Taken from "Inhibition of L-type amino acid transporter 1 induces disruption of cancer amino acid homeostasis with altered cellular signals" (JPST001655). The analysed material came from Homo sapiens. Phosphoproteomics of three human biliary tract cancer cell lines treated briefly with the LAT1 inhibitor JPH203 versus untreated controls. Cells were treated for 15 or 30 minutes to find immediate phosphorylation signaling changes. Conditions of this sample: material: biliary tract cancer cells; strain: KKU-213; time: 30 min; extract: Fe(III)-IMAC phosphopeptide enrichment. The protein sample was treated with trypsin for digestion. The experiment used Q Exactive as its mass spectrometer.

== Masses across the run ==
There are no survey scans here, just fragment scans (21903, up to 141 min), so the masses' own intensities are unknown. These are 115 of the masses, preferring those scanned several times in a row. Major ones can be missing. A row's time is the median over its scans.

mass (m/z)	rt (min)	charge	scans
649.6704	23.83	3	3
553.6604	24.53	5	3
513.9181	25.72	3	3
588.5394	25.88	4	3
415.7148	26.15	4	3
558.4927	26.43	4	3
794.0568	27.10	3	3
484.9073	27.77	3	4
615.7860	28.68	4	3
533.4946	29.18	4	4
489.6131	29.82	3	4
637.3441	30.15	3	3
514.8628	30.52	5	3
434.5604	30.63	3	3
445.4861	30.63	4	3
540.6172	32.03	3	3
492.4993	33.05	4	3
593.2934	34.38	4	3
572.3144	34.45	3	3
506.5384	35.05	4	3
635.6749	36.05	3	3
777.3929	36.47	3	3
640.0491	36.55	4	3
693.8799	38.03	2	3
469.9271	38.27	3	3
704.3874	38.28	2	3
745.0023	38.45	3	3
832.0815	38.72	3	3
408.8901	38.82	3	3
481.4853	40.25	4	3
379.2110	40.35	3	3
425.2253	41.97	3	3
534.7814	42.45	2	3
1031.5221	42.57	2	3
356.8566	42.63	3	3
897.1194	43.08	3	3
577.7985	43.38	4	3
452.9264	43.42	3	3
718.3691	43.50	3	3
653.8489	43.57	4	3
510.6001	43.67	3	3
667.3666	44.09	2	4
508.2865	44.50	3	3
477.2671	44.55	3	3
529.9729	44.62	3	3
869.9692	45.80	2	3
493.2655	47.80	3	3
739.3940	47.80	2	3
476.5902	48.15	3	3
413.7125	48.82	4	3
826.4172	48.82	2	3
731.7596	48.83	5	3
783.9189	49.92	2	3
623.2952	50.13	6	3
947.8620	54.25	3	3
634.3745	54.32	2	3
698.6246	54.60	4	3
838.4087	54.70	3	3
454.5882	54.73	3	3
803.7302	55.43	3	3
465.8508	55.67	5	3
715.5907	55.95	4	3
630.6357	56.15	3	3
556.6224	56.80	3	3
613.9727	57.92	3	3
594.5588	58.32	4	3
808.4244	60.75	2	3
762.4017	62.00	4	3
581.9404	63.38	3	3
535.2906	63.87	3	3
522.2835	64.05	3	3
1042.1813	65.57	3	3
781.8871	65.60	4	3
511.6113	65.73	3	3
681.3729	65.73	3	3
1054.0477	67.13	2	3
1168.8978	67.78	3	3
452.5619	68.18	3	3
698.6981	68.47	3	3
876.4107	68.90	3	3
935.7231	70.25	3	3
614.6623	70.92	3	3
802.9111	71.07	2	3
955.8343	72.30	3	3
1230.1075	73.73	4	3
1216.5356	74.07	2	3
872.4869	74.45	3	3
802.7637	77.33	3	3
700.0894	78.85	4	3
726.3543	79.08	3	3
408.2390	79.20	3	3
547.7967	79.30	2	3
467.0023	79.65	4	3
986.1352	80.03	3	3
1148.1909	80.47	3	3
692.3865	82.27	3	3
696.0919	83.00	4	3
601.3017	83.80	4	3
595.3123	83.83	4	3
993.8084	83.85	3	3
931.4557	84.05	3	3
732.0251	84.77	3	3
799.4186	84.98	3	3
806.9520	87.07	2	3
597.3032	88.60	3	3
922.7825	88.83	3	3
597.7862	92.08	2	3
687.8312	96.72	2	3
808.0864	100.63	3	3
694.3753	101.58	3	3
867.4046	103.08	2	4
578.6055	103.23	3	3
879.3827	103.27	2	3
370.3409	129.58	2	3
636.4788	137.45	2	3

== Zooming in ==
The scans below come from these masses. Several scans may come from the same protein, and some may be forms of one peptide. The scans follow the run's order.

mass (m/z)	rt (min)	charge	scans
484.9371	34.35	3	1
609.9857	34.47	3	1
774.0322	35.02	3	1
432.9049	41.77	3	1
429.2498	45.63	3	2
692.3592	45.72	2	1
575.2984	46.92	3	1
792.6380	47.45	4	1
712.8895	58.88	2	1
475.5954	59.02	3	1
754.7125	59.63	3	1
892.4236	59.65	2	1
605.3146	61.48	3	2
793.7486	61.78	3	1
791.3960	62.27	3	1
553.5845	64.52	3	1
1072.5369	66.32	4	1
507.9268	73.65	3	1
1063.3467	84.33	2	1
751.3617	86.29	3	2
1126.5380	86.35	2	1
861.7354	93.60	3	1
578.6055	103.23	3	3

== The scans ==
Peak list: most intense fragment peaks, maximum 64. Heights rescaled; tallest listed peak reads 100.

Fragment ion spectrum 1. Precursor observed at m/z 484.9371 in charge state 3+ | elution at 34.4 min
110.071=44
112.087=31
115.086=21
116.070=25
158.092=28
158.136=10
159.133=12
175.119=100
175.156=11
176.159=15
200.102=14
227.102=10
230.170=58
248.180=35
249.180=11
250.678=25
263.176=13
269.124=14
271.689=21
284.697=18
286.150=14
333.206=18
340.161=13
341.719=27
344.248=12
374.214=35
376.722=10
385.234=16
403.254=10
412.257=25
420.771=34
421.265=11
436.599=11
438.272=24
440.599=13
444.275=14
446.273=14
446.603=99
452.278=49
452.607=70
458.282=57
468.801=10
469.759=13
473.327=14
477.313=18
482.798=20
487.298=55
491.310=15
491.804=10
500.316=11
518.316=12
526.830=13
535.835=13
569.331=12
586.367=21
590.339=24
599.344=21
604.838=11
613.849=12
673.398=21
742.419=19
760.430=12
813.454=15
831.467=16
Matched peaks: 175.119 y1+, 230.170 cleaved tag, 487.298 y4+, 452.278 precursor-H3PO4+++, 374.214 y3+, 112.087 immonium R-NH3, 158.092 y1-NH3+, 341.719 b4-H3PO4++, 412.257 int(VLAQ), 271.689 b2++, 586.367 y5+, 673.398 y6+, 742.419 y7-H3PO4+, 385.234 b5-H3PO4++, 491.310 b7-H3PO4++, 813.454 y8-H3PO4+, 286.150 y2-NH3+, 526.830 b8-H3PO4++, 263.176 b2-NH3++
Peptide: (tmt)-RRAS(ph)SVLAQR
Confidence: 0.95
Competing matches: none in contention

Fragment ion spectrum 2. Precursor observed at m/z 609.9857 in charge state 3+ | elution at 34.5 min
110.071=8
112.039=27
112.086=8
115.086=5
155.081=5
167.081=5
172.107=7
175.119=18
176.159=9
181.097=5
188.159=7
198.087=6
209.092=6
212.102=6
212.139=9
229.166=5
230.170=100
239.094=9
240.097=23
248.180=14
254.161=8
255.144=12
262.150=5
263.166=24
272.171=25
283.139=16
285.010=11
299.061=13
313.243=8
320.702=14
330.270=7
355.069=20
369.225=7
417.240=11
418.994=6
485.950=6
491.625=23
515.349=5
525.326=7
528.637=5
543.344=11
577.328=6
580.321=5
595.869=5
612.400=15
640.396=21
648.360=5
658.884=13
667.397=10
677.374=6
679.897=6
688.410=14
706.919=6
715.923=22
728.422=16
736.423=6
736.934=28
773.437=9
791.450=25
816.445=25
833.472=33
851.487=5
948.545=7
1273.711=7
Matched peaks: 230.170 cleaved tag, 833.472 y8-H3PO4+, 736.934 y12-H3PO4++, 272.171 y2+, 263.166 y4++, 240.097 b2-H2O+, 640.396 int(PGQK(tmt)), 175.119 y1+, 283.139 int(QPG), 688.410 y11-H3PO4++, 255.144 y2-NH3+, 417.240 y8-H3PO4++, 543.344 int(GQK(tmt)), 254.161 y2-H2O+, 112.086 immonium R-NH3, 525.326 y4+, 736.423 y7-H3PO4+, 577.328 precursor-H3PO4+++, 595.869 y9-H3PO4++
Peptide: (ac)-SQPGQK(tmt)PAAS(ph)PRPR
Confidence: 0.99
Competing matches: none in contention

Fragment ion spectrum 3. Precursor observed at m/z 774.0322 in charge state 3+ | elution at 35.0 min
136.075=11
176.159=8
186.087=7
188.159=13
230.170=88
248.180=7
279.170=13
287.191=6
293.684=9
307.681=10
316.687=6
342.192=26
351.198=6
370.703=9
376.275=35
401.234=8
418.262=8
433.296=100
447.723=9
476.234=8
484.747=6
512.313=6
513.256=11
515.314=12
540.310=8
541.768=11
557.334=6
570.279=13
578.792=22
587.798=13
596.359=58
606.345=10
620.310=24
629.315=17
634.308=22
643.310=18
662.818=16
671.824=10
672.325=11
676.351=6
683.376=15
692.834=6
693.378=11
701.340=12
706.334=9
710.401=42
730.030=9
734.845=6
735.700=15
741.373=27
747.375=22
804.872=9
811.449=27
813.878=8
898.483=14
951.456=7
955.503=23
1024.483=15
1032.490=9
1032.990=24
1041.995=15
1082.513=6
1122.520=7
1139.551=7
Matched peaks: 433.296 y2+, 230.170 cleaved tag, 596.359 y3+, 710.401 y4+, 376.275 y1+, 811.449 y5+, 741.373 precursor-H3PO4+++, 342.192 b5-H3PO4++, 955.503 y7+, 634.308 b14-H3PO4++, 662.818 b15-H3PO4++, 683.376 b5-H3PO4+, 898.483 y6+, 279.170 b3++, 570.279 b13-H3PO4++, 136.075 immonium Y, 693.378 y4-NH3+, 513.256 b11-H3PO4++, 541.768 b12-H3PO4++, 307.681 b4++, 706.334 b16-H3PO4++, 370.703 b6-H3PO4++, 804.872 y17-H3PO4++, 813.878 b18-H3PO4++, 401.234 b2+, 540.310 b3-NH3+, 1139.551 b13-H3PO4+, 186.087 int(GQ), 557.334 b3+, 484.747 b10-H3PO4++, 287.191 b1+
Peptide: (tmt)-GNRGS(ph)GGGGGGGGQGSTNYGK(tmt)
Confidence: 0.99
Competing matches: none in contention

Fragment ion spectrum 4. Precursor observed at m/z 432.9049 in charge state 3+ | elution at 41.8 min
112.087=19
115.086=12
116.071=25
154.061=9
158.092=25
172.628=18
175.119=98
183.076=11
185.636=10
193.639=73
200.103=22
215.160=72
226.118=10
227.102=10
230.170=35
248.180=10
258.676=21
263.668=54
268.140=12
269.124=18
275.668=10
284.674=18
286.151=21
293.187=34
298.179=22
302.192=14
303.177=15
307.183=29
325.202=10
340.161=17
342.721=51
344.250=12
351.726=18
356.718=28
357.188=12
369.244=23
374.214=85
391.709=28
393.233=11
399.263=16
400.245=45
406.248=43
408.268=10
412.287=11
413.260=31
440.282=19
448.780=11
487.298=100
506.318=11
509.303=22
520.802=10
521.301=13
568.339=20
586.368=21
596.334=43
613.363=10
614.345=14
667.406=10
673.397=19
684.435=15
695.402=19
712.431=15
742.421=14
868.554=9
Against scan 1, the neutral mass is about 156.10 Da lighter. Recurring here: that scan's y1+, y3+, y4+, y5+ and y6+. Moved by the same mass, divided by the ion's charge: scan 1's b2++ to 193.639 (b1++ here).
Matched peaks: 487.298 y4+, 175.119 y1+, 374.214 y3+, 193.639 b1++, 263.668 b3-H3PO4++, 400.245 precursor-H3PO4+++, 230.170 cleaved tag, 413.260 b6-H3PO4++, 307.183 b4-H3PO4++, 356.718 b5-H3PO4++, 158.092 y1-NH3+, 200.103 int(AQ), 586.368 y5+, 286.151 y2-NH3+, 112.087 immonium R-NH3, 673.397 y6+, 440.282 b2-NH3+, 303.177 y2+, 712.431 b5-H3PO4+, 742.421 y7-H3PO4+, 357.188 y3-NH3+, 448.780 b7-H3PO4++, 613.363 b4-H3PO4+
Peptide: (tmt)-RAS(ph)SVLAQR
Confidence: 0.98
Competing matches: none in contention

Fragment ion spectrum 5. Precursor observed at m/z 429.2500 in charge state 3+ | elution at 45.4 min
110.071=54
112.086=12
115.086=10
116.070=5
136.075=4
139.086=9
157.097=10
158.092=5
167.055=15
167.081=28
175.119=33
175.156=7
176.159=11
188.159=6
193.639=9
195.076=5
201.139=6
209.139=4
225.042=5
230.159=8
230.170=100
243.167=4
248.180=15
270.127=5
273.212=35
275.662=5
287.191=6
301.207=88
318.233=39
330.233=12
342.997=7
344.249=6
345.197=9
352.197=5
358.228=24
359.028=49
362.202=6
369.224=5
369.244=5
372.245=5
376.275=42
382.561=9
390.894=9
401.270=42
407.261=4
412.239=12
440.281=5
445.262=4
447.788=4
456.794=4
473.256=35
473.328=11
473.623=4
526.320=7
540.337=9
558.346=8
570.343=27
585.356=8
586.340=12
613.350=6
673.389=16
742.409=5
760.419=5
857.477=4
Matched peaks: 230.170 cleaved tag, 301.207 b1+, 376.275 y1+, 401.270 a2+, 273.212 a1+, 673.389 y4+, 412.239 b2-NH3+, 473.328 y2+, 585.356 a4+, 526.320 b3+, 613.350 b4+, 760.419 y5+, 742.409 y5-H2O+, 857.477 y6+
Peptide: (tmt)-AQPSMS(-h2o)PK(tmt)
Confidence: 0.85
Competing matches: none in contention

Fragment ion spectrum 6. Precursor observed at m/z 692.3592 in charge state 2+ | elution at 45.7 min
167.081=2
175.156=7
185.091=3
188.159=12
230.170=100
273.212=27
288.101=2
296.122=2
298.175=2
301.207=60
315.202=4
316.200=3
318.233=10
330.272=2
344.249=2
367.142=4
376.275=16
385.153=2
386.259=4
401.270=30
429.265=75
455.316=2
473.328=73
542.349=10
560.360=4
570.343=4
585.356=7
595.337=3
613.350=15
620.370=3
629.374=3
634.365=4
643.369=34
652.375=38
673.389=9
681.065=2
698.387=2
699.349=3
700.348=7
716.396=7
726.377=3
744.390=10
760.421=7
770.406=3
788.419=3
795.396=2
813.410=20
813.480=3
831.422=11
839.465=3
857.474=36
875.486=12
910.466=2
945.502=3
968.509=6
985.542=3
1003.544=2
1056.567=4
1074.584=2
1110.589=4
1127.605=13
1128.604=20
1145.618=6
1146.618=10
Compared with scan 5, this peptide measures about 97.98 Da heavier. Recurring here: scan 5's b1+, b4+, y1+ and y2+.
Matched peaks: 230.170 cleaved tag, 429.265 b2+, 473.328 y2+, 301.207 b1+, 857.474 y6-H3PO4+, 643.369 precursor-H3PO4++, 401.270 a2+, 273.212 a1+, 813.410 b6-H3PO4+, 376.275 y1+, 613.350 b4+, 542.349 y3-H3PO4+, 744.390 b5+, 673.389 y4-H3PO4+, 716.396 a5+, 585.356 a4+, 760.421 y5-H3PO4+, 185.091 int(PS), 595.337 b4-H2O+, 726.377 b5-H2O+, 167.081 int(PS-H2O), 455.316 y2-H2O+, 910.466 b7-H3PO4+
Peptide: (tmt)-AQPSMS(ph)PK(tmt)
Confidence: 0.99
Competing matches: none in contention

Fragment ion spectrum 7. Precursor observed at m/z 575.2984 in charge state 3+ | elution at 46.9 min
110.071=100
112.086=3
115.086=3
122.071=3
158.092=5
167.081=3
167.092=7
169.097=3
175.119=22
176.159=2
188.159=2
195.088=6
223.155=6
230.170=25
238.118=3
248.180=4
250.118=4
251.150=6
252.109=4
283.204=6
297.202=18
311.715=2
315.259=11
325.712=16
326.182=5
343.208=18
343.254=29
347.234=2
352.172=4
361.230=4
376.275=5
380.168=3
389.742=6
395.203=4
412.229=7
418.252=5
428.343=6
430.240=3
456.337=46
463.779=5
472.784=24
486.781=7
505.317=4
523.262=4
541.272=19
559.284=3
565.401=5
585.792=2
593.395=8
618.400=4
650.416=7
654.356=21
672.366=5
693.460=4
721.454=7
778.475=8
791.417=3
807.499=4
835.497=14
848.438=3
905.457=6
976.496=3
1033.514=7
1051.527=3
Matched peaks: 110.071 immonium H, 456.337 b2+, 343.254 b1+, 230.170 cleaved tag, 175.119 y1+, 654.356 y6-H3PO4+, 541.272 y5-H3PO4+, 297.202 b3++, 343.208 y3+, 325.712 b4++, 835.497 b7+, 315.259 a1+, 593.395 b3+, 778.475 b6+, 650.416 b4+, 486.781 b8++, 1033.514 y11-H3PO4+, 412.229 y4-H3PO4+, 167.092 int(HG-CO), 721.454 b5+, 195.088 int(HG), 389.742 b6++, 905.457 y9-H3PO4+, 251.150 int(LH), 428.343 a2+, 223.155 int(LH-CO), 158.092 y1-NH3+, 565.401 a3+, 326.182 y3-NH3+, 418.252 b7++, 252.109 int(GGH), 693.460 a5+, 361.230 b5++, 807.499 a7+, 791.417 y7-H3PO4+, 169.097 int(PA), 112.086 immonium R-NH3, 848.438 y8-H3PO4+, 976.496 y10-H3PO4+, 585.792 y12-H3PO4++
Peptide: (tmt)-LLHGAGGHLES(ph)PAR
Confidence: 0.99
Competing matches: none in contention

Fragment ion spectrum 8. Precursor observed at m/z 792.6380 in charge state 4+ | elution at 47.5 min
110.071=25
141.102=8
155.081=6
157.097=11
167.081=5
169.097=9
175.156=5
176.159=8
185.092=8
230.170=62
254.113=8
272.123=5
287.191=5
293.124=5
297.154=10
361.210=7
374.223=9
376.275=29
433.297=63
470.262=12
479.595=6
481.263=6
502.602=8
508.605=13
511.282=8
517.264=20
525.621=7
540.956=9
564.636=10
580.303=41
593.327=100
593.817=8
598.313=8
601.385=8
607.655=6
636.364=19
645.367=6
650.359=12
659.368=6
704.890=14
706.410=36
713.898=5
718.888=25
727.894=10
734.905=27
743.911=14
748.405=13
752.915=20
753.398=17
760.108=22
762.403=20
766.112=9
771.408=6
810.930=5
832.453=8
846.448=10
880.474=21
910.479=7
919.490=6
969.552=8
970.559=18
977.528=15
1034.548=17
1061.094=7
Matched peaks: 593.327 y3+, 433.297 y2+, 230.170 cleaved tag, 580.303 b4-H3PO4+, 706.410 y4+, 376.275 y1+, 718.888 b11-H3PO4++, 110.071 immonium H, 880.474 y6+, 762.403 b12-H3PO4++, 1034.548 y8+, 977.528 y7+, 650.359 b10-H3PO4++, 157.097 int(SP-CO), 297.154 int(PAQ), 846.448 b14-H3PO4++, 374.223 b2+, 169.097 int(PA), 185.092 int(SP), 141.102 int(PA-CO), 593.817 b9-H3PO4++, 511.282 b3+, 254.113 int(PSS-H2O), 910.479 b15-H3PO4++, 155.081 int(GP), 481.263 b7-H3PO4++, 810.930 b13-H3PO4++, 272.123 int(PSS), 287.191 b1+, 167.081 int(SP-H2O)
Peptide: (tmt)-GSHS(ph)PQRPQLHSPAQSEGPSSLC(cam)GK(tmt)
Confidence: 0.90
Competing matches: none in contention

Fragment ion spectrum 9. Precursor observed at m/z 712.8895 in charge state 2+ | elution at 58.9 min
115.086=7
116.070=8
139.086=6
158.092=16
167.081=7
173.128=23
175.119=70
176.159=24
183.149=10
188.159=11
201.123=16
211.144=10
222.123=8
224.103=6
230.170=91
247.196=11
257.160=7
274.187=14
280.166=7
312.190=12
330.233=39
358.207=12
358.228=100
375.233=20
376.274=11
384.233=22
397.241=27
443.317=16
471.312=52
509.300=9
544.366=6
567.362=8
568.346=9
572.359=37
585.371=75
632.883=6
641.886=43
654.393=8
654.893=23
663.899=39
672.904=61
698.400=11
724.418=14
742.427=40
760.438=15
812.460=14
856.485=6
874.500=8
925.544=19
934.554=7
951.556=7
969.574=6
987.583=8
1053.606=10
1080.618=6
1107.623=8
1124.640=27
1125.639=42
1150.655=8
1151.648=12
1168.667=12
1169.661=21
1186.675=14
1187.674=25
Matched peaks: 358.228 b1+, 230.170 cleaved tag, 585.371 y5+, 175.119 y1+, 471.312 b2+, 742.427 b5-H3PO4+, 330.233 a1+, 663.899 precursor-H3PO4++, 572.359 b3+, 173.128 int(TV-CO), 375.233 y3+, 443.317 a2+, 158.092 y1-NH3+, 201.123 int(TV), 274.187 y2+, 312.190 int(PIT), 358.207 y3-NH3+, 211.144 int(PI), 183.149 int(PI-CO), 1053.606 b8-H3PO4+, 568.346 y5-NH3+, 567.362 y5-H2O+, 654.393 y6-H3PO4+, 257.160 y2-NH3+, 969.574 y9-H3PO4+, 544.366 a3+, 856.485 y8-H3PO4+
Peptide: (tmt)-QITTS(ph)PITVR
Confidence: 0.98
Competing matches: none in contention

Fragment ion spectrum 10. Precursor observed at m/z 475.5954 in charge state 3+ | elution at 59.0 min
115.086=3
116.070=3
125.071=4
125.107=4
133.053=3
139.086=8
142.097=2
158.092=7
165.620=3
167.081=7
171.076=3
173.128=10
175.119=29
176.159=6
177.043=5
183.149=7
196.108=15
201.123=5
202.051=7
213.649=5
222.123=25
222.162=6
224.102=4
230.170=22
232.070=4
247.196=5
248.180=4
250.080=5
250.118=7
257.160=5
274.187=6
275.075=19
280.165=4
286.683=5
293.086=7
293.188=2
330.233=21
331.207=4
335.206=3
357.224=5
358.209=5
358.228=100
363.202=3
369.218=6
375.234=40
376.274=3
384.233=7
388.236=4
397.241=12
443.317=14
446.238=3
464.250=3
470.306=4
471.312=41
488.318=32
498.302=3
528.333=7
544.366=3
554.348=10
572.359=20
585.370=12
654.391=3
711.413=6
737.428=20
The same neutral mass as scan 9, in a different charge state and at about the same time. Shared peaks include scan 9's b1+, b2+, b3+, y1+, y2+, y3+ and y5+.
Matched peaks: 358.228 b1+, 471.312 b2+, 375.234 y3+, 488.318 y4+, 175.119 y1+, 230.170 cleaved tag, 330.233 a1+, 572.359 b3+, 443.317 a2+, 585.370 y5+, 173.128 int(TV-CO), 554.348 b3-H2O+, 158.092 y1-NH3+, 274.187 y2+, 201.123 int(TV), 358.209 y3-NH3+, 357.224 y3-H2O+, 257.160 y2-NH3+, 470.306 y4-H2O+, 544.366 a3+, 654.391 y6-H3PO4+, 293.188 y5++
Peptide: (tmt)-QITTS(ph)PITVR
Confidence: 0.90
Competing matches: (tmt)-QITT(ph)SPITVR - 0.05
Too few site-determining ions to place the modification firmly.

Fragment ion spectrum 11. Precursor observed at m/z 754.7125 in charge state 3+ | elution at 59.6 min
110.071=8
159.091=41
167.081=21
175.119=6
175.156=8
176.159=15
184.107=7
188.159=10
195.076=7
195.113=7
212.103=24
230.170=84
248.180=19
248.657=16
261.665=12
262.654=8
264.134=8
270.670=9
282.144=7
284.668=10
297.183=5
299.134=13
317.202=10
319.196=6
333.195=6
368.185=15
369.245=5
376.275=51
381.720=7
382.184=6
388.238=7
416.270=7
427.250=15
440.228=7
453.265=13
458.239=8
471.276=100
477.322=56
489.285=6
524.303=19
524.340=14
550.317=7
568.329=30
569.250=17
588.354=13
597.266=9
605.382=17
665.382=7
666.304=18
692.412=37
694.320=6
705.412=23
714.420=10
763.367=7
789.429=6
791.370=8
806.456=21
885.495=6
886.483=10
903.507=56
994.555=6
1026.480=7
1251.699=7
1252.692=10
Matched peaks: 471.276 b3-H3PO4+, 230.170 cleaved tag, 903.507 y6+, 477.322 y2+, 376.275 y1+, 159.091 immonium W, 692.412 y4+, 568.329 b4-H3PO4+, 212.103 int(PN), 806.456 y5+, 666.304 b4+, 569.250 b3+, 605.382 y3+, 588.354 y3-NH3+, 299.134 int(PNS), 886.483 y6-NH3+, 597.266 int(PPSWE), 264.134 int(PPS-H2O), 184.107 int(PN-CO), 1026.480 b8-H2O+, 195.113 int(PP), 282.144 int(PPS), 665.382 b5-H3PO4+, 388.238 b2+, 789.429 y5-NH3+, 885.495 y6-H2O+, 694.320 int(PPPSWE)
Peptide: (tmt)-GTT(ph)PPPPSWEPNSQTK(tmt)
Confidence: 0.98
Competing matches: none in contention

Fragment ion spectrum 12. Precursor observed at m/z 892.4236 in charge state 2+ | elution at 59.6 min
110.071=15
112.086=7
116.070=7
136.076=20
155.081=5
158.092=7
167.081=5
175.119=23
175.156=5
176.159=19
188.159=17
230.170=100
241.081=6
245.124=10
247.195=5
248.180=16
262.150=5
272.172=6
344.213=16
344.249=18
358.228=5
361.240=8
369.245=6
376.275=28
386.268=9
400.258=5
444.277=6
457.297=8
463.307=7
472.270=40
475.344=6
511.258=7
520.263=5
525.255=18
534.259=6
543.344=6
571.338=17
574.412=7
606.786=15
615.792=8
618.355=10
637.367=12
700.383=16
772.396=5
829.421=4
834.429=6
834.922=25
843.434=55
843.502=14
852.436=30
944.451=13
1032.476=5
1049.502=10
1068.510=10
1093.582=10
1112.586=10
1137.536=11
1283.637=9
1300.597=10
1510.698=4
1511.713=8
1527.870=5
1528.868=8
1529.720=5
Matched peaks: 230.170 cleaved tag, 843.434 precursor-H3PO4++, 175.119 y1+, 136.076 immonium Y, 525.255 b7-H3PO4++, 606.786 b8-H3PO4++, 637.367 y5+, 1137.536 y10-H3PO4+, 618.355 b3-H3PO4+, 245.124 y2-NH3+, 1300.597 y11-H3PO4+, 1068.510 y9+, 1049.502 b7-H3PO4+, 386.268 b1+, 158.092 y1-NH3+, 112.086 immonium R-NH3, 262.150 y2+
Peptide: (tmt)-RYS(ph)GNMEYVISR
Confidence: 0.99
Competing matches: none in contention

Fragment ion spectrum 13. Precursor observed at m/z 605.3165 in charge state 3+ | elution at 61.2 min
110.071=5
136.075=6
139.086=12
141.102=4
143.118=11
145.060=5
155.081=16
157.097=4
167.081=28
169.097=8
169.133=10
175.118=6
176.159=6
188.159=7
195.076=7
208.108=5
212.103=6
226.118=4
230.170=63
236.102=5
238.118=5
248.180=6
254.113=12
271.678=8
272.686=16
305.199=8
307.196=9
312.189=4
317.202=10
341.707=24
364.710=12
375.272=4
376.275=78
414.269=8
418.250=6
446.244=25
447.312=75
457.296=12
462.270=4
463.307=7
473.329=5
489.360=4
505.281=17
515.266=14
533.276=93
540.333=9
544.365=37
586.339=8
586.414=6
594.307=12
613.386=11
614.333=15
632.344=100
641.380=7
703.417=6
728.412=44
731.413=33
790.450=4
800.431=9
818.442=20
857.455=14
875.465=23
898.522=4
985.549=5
Matched peaks: 632.344 b4+, 533.276 b3+, 376.275 y1+, 447.312 y2+, 230.170 cleaved tag, 728.412 y5-H3PO4+, 544.365 y3+, 731.413 b5+, 446.244 b2+, 875.465 b7+, 818.442 b6+, 505.281 a3+, 272.686 y3++, 614.333 b4-H2O+, 857.455 b7-H2O+, 515.266 b3-H2O+, 364.710 y5-H3PO4++, 613.386 y4-H3PO4+, 317.202 b1+, 307.196 y4-H3PO4++, 800.431 b6-H2O+, 169.097 int(PA), 418.250 a2+, 703.417 a5+, 985.549 y8-H3PO4+, 145.060 int(SG), 141.102 int(PA-CO), 790.450 a6+, 898.522 y7-H3PO4+
Peptide: (tmt)-SESVVSGLDS(ph)PAK(tmt)
Confidence: 0.99
Competing matches: none in contention

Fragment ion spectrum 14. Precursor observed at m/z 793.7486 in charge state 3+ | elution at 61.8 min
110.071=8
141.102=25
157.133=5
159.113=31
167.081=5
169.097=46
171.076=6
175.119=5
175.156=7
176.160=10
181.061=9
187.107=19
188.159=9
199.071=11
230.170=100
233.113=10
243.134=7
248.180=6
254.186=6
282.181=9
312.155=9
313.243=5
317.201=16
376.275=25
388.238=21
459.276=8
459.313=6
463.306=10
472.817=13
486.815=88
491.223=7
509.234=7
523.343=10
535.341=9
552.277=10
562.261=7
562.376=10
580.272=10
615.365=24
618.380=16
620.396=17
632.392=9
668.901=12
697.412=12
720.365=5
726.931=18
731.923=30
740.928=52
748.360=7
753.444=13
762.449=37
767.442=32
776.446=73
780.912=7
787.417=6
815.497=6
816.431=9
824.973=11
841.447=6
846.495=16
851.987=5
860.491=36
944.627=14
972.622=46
Matched peaks: 230.170 cleaved tag, 486.815 b5++, 776.446 b12-H3PO4++, 740.928 b11-H3PO4++, 169.097 int(AP), 972.622 b5+, 860.491 b14-H3PO4++, 159.113 int(SV-CO), 141.102 int(AP-CO), 615.365 b4+, 388.238 b2+, 187.107 int(SV), 618.380 b8-H3PO4++, 317.201 b1+, 944.627 a5+, 697.412 b10-H3PO4++, 668.901 b9-H3PO4++, 824.973 b13-H3PO4++, 233.113 y2+, 282.181 int(PAI), 535.341 b6++, 816.431 b12-H2O++, 780.912 b11-H2O++, 243.134 int(IE), 459.313 a3+
Peptide: (tmt)-SAVQK(tmt)PPS(ph)TGSAPAIESVD
Confidence: 0.90
Competing matches: (tmt)-SAVQK(tmt)PPST(ph)GSAPAIESVD - 0.05
Too few site-determining ions to place the modification firmly.

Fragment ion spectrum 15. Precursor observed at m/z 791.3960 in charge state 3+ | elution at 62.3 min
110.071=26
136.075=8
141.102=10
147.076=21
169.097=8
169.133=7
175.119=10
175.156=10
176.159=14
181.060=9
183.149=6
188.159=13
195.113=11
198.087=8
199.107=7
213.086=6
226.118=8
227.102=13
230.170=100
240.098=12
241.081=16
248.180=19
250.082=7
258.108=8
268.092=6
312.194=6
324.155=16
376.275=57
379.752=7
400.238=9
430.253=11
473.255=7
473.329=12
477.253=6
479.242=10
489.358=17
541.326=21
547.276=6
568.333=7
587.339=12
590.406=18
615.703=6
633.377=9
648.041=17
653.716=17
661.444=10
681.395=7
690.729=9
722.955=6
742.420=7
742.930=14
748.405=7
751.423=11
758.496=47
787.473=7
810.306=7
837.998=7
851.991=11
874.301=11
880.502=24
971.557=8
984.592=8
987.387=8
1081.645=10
Matched peaks: 230.170 cleaved tag, 376.275 y1+, 758.496 y5+, 541.326 y8++, 590.406 y3+, 489.358 y2+, 324.155 int(PPE), 874.301 b5-H2O+, 1081.645 y8+, 661.444 y4+, 400.238 b2-H3PO4+, 987.387 b6-H2O+, 984.592 y7+, 379.752 y5++, 568.333 y9-NH3++, 547.276 b3-H3PO4+
Peptide: (tmt)-TS(ph)M(ox)C(cam)SIQSAPPEPATLK(tmt)
Confidence: 0.75
Competing matches: (tmt)-T(ph)SM(ox)C(cam)SIQSAPPEPATLK(tmt) - 0.20
Too few site-determining ions to place the modification firmly.

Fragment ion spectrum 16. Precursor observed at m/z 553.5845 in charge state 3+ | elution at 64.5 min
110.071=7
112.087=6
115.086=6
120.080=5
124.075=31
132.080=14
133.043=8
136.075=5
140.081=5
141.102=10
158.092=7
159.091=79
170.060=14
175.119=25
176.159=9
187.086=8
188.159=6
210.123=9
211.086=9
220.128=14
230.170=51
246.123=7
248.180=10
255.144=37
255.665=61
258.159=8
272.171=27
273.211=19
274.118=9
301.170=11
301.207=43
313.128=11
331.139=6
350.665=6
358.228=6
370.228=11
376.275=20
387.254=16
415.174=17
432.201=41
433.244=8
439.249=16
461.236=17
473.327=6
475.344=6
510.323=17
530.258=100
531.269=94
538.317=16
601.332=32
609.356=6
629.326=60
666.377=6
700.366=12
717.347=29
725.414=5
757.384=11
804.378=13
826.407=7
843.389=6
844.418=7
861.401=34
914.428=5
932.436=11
Matched peaks: none
Peptide: no reliable match

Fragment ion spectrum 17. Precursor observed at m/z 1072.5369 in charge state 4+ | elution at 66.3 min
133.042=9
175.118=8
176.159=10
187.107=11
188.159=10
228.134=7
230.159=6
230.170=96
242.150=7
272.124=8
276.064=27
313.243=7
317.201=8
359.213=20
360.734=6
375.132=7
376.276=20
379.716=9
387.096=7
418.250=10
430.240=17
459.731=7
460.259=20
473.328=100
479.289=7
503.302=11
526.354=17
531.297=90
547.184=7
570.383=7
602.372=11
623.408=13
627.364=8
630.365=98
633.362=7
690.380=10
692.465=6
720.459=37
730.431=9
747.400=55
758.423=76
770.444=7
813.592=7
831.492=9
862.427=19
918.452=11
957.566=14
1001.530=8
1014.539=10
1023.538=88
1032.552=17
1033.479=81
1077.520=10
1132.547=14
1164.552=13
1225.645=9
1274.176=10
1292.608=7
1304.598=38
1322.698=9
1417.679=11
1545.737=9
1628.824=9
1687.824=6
Matched peaks: 473.328 y2+, 630.365 b4+, 230.170 cleaved tag, 531.297 b3+, 1033.479 b7+, 758.423 b5+, 747.400 y5+, 1304.598 b10+, 720.459 int(PPPAK(tmt)), 276.064 int(C(cam)D), 376.276 y1+, 460.259 b2+, 359.213 b1+, 862.427 y6+, 526.354 int(PAK(tmt)), 1132.547 b8+, 623.408 int(PPAK(tmt)), 1164.552 y9+, 918.452 b6+, 1417.679 b11+, 602.372 a4+, 503.302 a3+, 1274.176 y21-H3PO4++, 1077.520 y8+, 690.380 y4+, 730.431 a5+, 1322.698 y22-H3PO4++, 1225.645 y20-H3PO4++, 133.042 immonium C(cam), 1545.737 b12+, 272.124 int(DVG), 1292.608 y10+, 375.132 int(C(cam)DV), 228.134 int(VQ), 242.150 int(LQ), 633.362 y3+, 1687.824 y14+
Peptide: (tmt)-ETAVQC(cam)DVGDLQPPPAK(tmt)PAS(ph)PAQVQSSQDGGC(cam)PK(tmt)
Confidence: 0.90
Competing matches: none in contention

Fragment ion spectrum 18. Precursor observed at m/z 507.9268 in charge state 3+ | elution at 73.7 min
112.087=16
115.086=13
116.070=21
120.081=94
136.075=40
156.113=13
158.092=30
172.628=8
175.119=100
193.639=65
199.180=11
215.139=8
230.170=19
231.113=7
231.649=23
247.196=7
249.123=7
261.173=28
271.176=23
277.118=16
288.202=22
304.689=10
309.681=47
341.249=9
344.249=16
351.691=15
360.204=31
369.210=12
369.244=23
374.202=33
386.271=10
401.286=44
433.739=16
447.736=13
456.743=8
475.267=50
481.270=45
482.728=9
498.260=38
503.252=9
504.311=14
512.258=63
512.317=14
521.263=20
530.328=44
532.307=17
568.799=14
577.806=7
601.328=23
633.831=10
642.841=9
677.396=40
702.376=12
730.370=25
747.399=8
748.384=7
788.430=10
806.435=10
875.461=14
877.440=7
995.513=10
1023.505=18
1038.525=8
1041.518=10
Matched peaks: 175.119 y1+, 120.081 immonium F, 193.639 b1++, 512.258 b6-H3PO4++, 475.267 precursor-H3PO4+++, 309.681 b3-H3PO4++, 401.286 y3+, 530.328 y4+, 136.075 immonium Y, 677.396 y5+, 374.202 b4-H3PO4++, 158.092 y1-NH3+, 271.176 y2-NH3+, 288.202 y2+, 230.170 cleaved tag, 1023.505 b6-H3PO4+, 532.307 b2-NH3+, 277.118 int(EF), 112.087 immonium R-NH3, 875.461 y7-H3PO4+, 512.317 y4-H2O+, 568.799 b7-H3PO4++, 447.736 b5-H3PO4++, 386.271 b1+, 806.435 y6+, 788.430 y6-H2O+, 1038.525 y8-H3PO4+, 747.399 b4-H3PO4+, 249.123 int(EF-CO)
Peptide: (tmt)-RYS(ph)EFELLR
Confidence: 0.99
Competing matches: none in contention

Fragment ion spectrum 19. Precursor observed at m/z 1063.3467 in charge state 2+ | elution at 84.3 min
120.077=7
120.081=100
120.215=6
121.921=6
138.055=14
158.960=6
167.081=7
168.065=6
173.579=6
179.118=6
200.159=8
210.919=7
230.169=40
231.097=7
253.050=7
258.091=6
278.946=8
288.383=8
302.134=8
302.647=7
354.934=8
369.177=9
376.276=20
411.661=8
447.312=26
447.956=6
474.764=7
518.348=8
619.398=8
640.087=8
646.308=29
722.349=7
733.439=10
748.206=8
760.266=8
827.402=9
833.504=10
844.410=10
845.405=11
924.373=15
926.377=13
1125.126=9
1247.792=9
Matched peaks: none
Peptide: no confident match

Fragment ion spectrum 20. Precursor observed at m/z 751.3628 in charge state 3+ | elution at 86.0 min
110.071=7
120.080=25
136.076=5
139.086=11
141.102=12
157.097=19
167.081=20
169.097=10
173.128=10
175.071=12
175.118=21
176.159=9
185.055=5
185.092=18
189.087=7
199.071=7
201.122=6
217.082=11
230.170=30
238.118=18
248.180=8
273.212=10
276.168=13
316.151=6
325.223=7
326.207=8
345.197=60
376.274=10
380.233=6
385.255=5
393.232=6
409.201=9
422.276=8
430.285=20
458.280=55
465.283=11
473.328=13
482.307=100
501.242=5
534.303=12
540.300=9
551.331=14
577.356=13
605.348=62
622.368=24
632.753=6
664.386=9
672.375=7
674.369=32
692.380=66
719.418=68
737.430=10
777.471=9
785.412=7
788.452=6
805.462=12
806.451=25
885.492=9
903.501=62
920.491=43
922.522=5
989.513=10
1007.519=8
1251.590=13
Matched peaks: 482.307 y4+, 719.418 y7-H3PO4+, 692.380 b4+, 903.501 y9-H3PO4+, 605.348 b3+, 345.197 b1+, 458.280 b2+, 920.491 b6+, 674.369 b4-H2O+, 230.170 cleaved tag, 806.451 y8-H3PO4+, 120.080 immonium F, 622.368 y6-H3PO4+, 175.118 y1+, 167.081 int(PS-H2O), 430.285 a2+, 157.097 int(PS-CO), 185.092 int(PS), 551.331 y5-H3PO4+, 1251.590 b9+, 577.356 a3+, 276.168 y5-H3PO4++, 805.462 b5+, 141.102 int(PA-CO), 465.283 y4-NH3+, 217.082 int(SE), 173.128 int(SL-CO), 989.513 b7-H2O+, 169.097 int(PA), 777.471 a5+, 409.201 y7++, 664.386 a4+, 1007.519 b7+, 199.071 int(SE-H2O), 189.087 int(SE-CO), 316.151 y5-H2O++, 201.122 int(SL), 501.242 y9++, 385.255 y3+
Peptide: (tmt)-DLFSLDSEDPSPAS(ph)PPLR
Confidence: 0.99
Competing matches: none in contention

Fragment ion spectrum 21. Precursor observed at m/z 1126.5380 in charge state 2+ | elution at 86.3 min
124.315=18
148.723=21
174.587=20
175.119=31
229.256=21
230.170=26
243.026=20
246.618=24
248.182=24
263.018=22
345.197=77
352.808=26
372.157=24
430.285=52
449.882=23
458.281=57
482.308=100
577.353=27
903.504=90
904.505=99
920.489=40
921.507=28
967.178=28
Same neutral mass as scan 20, at another charge and at about the same time. Shared peaks include scan 20's b1+, b2+, b6+, y1+ and y4+.
Matched peaks: 482.308 y4+, 904.505 y9-H3PO4+ isotope, 903.504 y9-H3PO4+, 345.197 b1+, 458.281 b2+, 430.285 a2+, 920.489 b6+, 175.119 y1+, 577.353 a3+, 230.170 cleaved tag
Peptide: (tmt)-DLFSLDSEDPSPAS(ph)PPLR
Confidence: 0.50
Competing matches: (tmt)-DLFSLDSEDPS(ph)PASPPLR - 0.30; (tmt)-DLFSLDS(ph)EDPSPASPPLR - 0.05
Too few site-determining ions to place the modification firmly.

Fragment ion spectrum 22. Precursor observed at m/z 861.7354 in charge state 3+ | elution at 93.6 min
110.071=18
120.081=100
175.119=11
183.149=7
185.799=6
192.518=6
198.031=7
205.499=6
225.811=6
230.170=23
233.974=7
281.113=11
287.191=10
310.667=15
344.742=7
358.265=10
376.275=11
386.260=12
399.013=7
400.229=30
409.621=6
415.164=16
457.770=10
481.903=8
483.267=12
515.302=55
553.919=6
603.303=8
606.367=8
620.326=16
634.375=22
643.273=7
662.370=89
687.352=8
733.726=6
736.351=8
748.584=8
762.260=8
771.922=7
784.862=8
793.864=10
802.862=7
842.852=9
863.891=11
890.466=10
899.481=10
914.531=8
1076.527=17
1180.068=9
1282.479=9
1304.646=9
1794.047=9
Matched peaks: 120.081 immonium F, 662.370 b4+, 515.302 b3+, 400.229 y3+, 230.170 cleaved tag, 634.375 a4+, 110.071 immonium H, 1076.527 b8+, 415.164 int(PMAD), 620.326 y5-H3PO4+, 310.667 y5-H3PO4++, 483.267 y4-H3PO4+, 386.260 b2+, 175.119 y1+, 890.466 b6+, 287.191 b1+, 358.265 a2+, 1304.646 b10+, 643.273 int(PMADLD)
Peptide: (tmt)-GVEFPMADLDALS(ph)PIHT(ph)PQR
Confidence: 0.99
Competing matches: none in contention

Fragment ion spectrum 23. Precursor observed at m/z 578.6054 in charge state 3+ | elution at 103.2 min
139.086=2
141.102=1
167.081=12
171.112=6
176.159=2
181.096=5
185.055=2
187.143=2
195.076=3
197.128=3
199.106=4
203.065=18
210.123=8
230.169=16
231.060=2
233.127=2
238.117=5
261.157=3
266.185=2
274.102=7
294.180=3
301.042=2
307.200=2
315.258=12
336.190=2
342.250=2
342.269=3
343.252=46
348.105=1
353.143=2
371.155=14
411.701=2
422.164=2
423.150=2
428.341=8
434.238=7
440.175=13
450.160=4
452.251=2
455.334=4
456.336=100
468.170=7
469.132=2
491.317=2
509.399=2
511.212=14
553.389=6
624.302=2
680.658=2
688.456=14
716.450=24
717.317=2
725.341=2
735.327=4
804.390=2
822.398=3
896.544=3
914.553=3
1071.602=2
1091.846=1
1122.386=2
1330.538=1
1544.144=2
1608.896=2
Matched peaks: 456.336 b2+, 343.252 b1+, 716.450 b4+, 203.065 y2-H3PO4+, 230.169 cleaved tag, 688.456 a4+, 371.155 y4-H3PO4+, 315.258 a1+, 428.341 a2+, 274.102 y3-H3PO4+, 553.389 b3+, 171.112 int(PT-CO), 181.096 int(PT-H2O), 199.106 int(PT), 896.544 b6-H2O+, 914.553 b6+, 469.132 y4+, 301.042 y2+
Peptide: (tmt)-LLPYPTLAS(ph)PAS(ph)D
Confidence: 0.95
Competing matches: none in contention

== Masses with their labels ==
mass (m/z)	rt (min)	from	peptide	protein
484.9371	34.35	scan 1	(tmt)-RRAS(ph)SVLAQR	EI24
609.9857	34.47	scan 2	(ac)-SQPGQK(tmt)PAAS(ph)PRPR	CAST
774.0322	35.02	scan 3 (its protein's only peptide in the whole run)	(tmt)-GNRGS(ph)GGGGGGGGQGSTNYGK(tmt)	HNRNPAB (rests on one peptide)
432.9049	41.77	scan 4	(tmt)-RAS(ph)SVLAQR	EI24
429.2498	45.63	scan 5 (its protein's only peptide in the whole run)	(tmt)-AQPSMS(-h2o)PK(tmt)	ZNF622 (rests on one peptide)
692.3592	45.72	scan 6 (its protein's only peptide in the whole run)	(tmt)-AQPSMS(ph)PK(tmt)	ZNF622 (rests on one peptide)
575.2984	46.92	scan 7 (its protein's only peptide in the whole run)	(tmt)-LLHGAGGHLES(ph)PAR	FAAP20 (rests on one peptide)
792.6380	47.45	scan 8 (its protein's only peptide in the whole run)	(tmt)-GSHS(ph)PQRPQLHSPAQSEGPSSLC(cam)GK(tmt)	ZBTB48 (rests on one peptide)
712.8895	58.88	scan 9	(tmt)-QITTS(ph)PITVR	LATS1
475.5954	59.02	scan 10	(tmt)-QITTS(ph)PITVR (site uncertain)	LATS1
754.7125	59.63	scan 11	(tmt)-GTT(ph)PPPPSWEPNSQTK(tmt)	LATS1
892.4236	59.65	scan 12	(tmt)-RYS(ph)GNMEYVISR	LATS1
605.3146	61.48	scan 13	(tmt)-SESVVSGLDS(ph)PAK(tmt)	CIT
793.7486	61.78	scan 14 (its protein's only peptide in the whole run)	(tmt)-SAVQK(tmt)PPS(ph)TGSAPAIESVD (site uncertain)	TXLNG (rests on one peptide)
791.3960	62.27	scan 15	(tmt)-TS(ph)M(ox)C(cam)SIQSAPPEPATLK(tmt) (site uncertain)	CAST (or a close relative)
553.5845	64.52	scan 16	unknown	-
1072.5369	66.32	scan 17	(tmt)-ETAVQC(cam)DVGDLQPPPAK(tmt)PAS(ph)PAQVQSSQDGGC(cam)PK(tmt)	REXO1
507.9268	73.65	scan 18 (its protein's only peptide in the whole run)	(tmt)-RYS(ph)EFELLR	SNX4 (rests on one peptide)
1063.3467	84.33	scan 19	unknown	-
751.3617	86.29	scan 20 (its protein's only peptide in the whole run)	(tmt)-DLFSLDSEDPSPAS(ph)PPLR	PAGR1 (rests on one peptide)
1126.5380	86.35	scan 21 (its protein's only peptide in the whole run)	(tmt)-DLFSLDSEDPSPAS(ph)PPLR (site uncertain)	PAGR1 (rests on one peptide)
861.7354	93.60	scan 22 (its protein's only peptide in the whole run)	(tmt)-GVEFPMADLDALS(ph)PIHT(ph)PQR	TOM1L2 (rests on one peptide)
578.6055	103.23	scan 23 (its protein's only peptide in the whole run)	(tmt)-LLPYPTLAS(ph)PAS(ph)D	TFPT (rests on one peptide)

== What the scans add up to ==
- Scans 1 and 4: 2 peptides of Etoposide-induced protein 2.4 homolog (EI24, O14681). These scans cover residues 43-52 of its 340 residues.
- Scans 2 and 15: 2 peptides of Isoform 5 of Calpastatin (CAST, P20810-5). These scans cover residues 2-15 and 458-474 of its 756 residues. 1 of the peptides could also come from a close relative.
- Scans 9, 10, 11 and 12: 3 peptides of Serine/threonine-protein kinase LATS1 (LATS1, O95835). These scans cover residues 260-287 and 609-618 of its 1130 residues.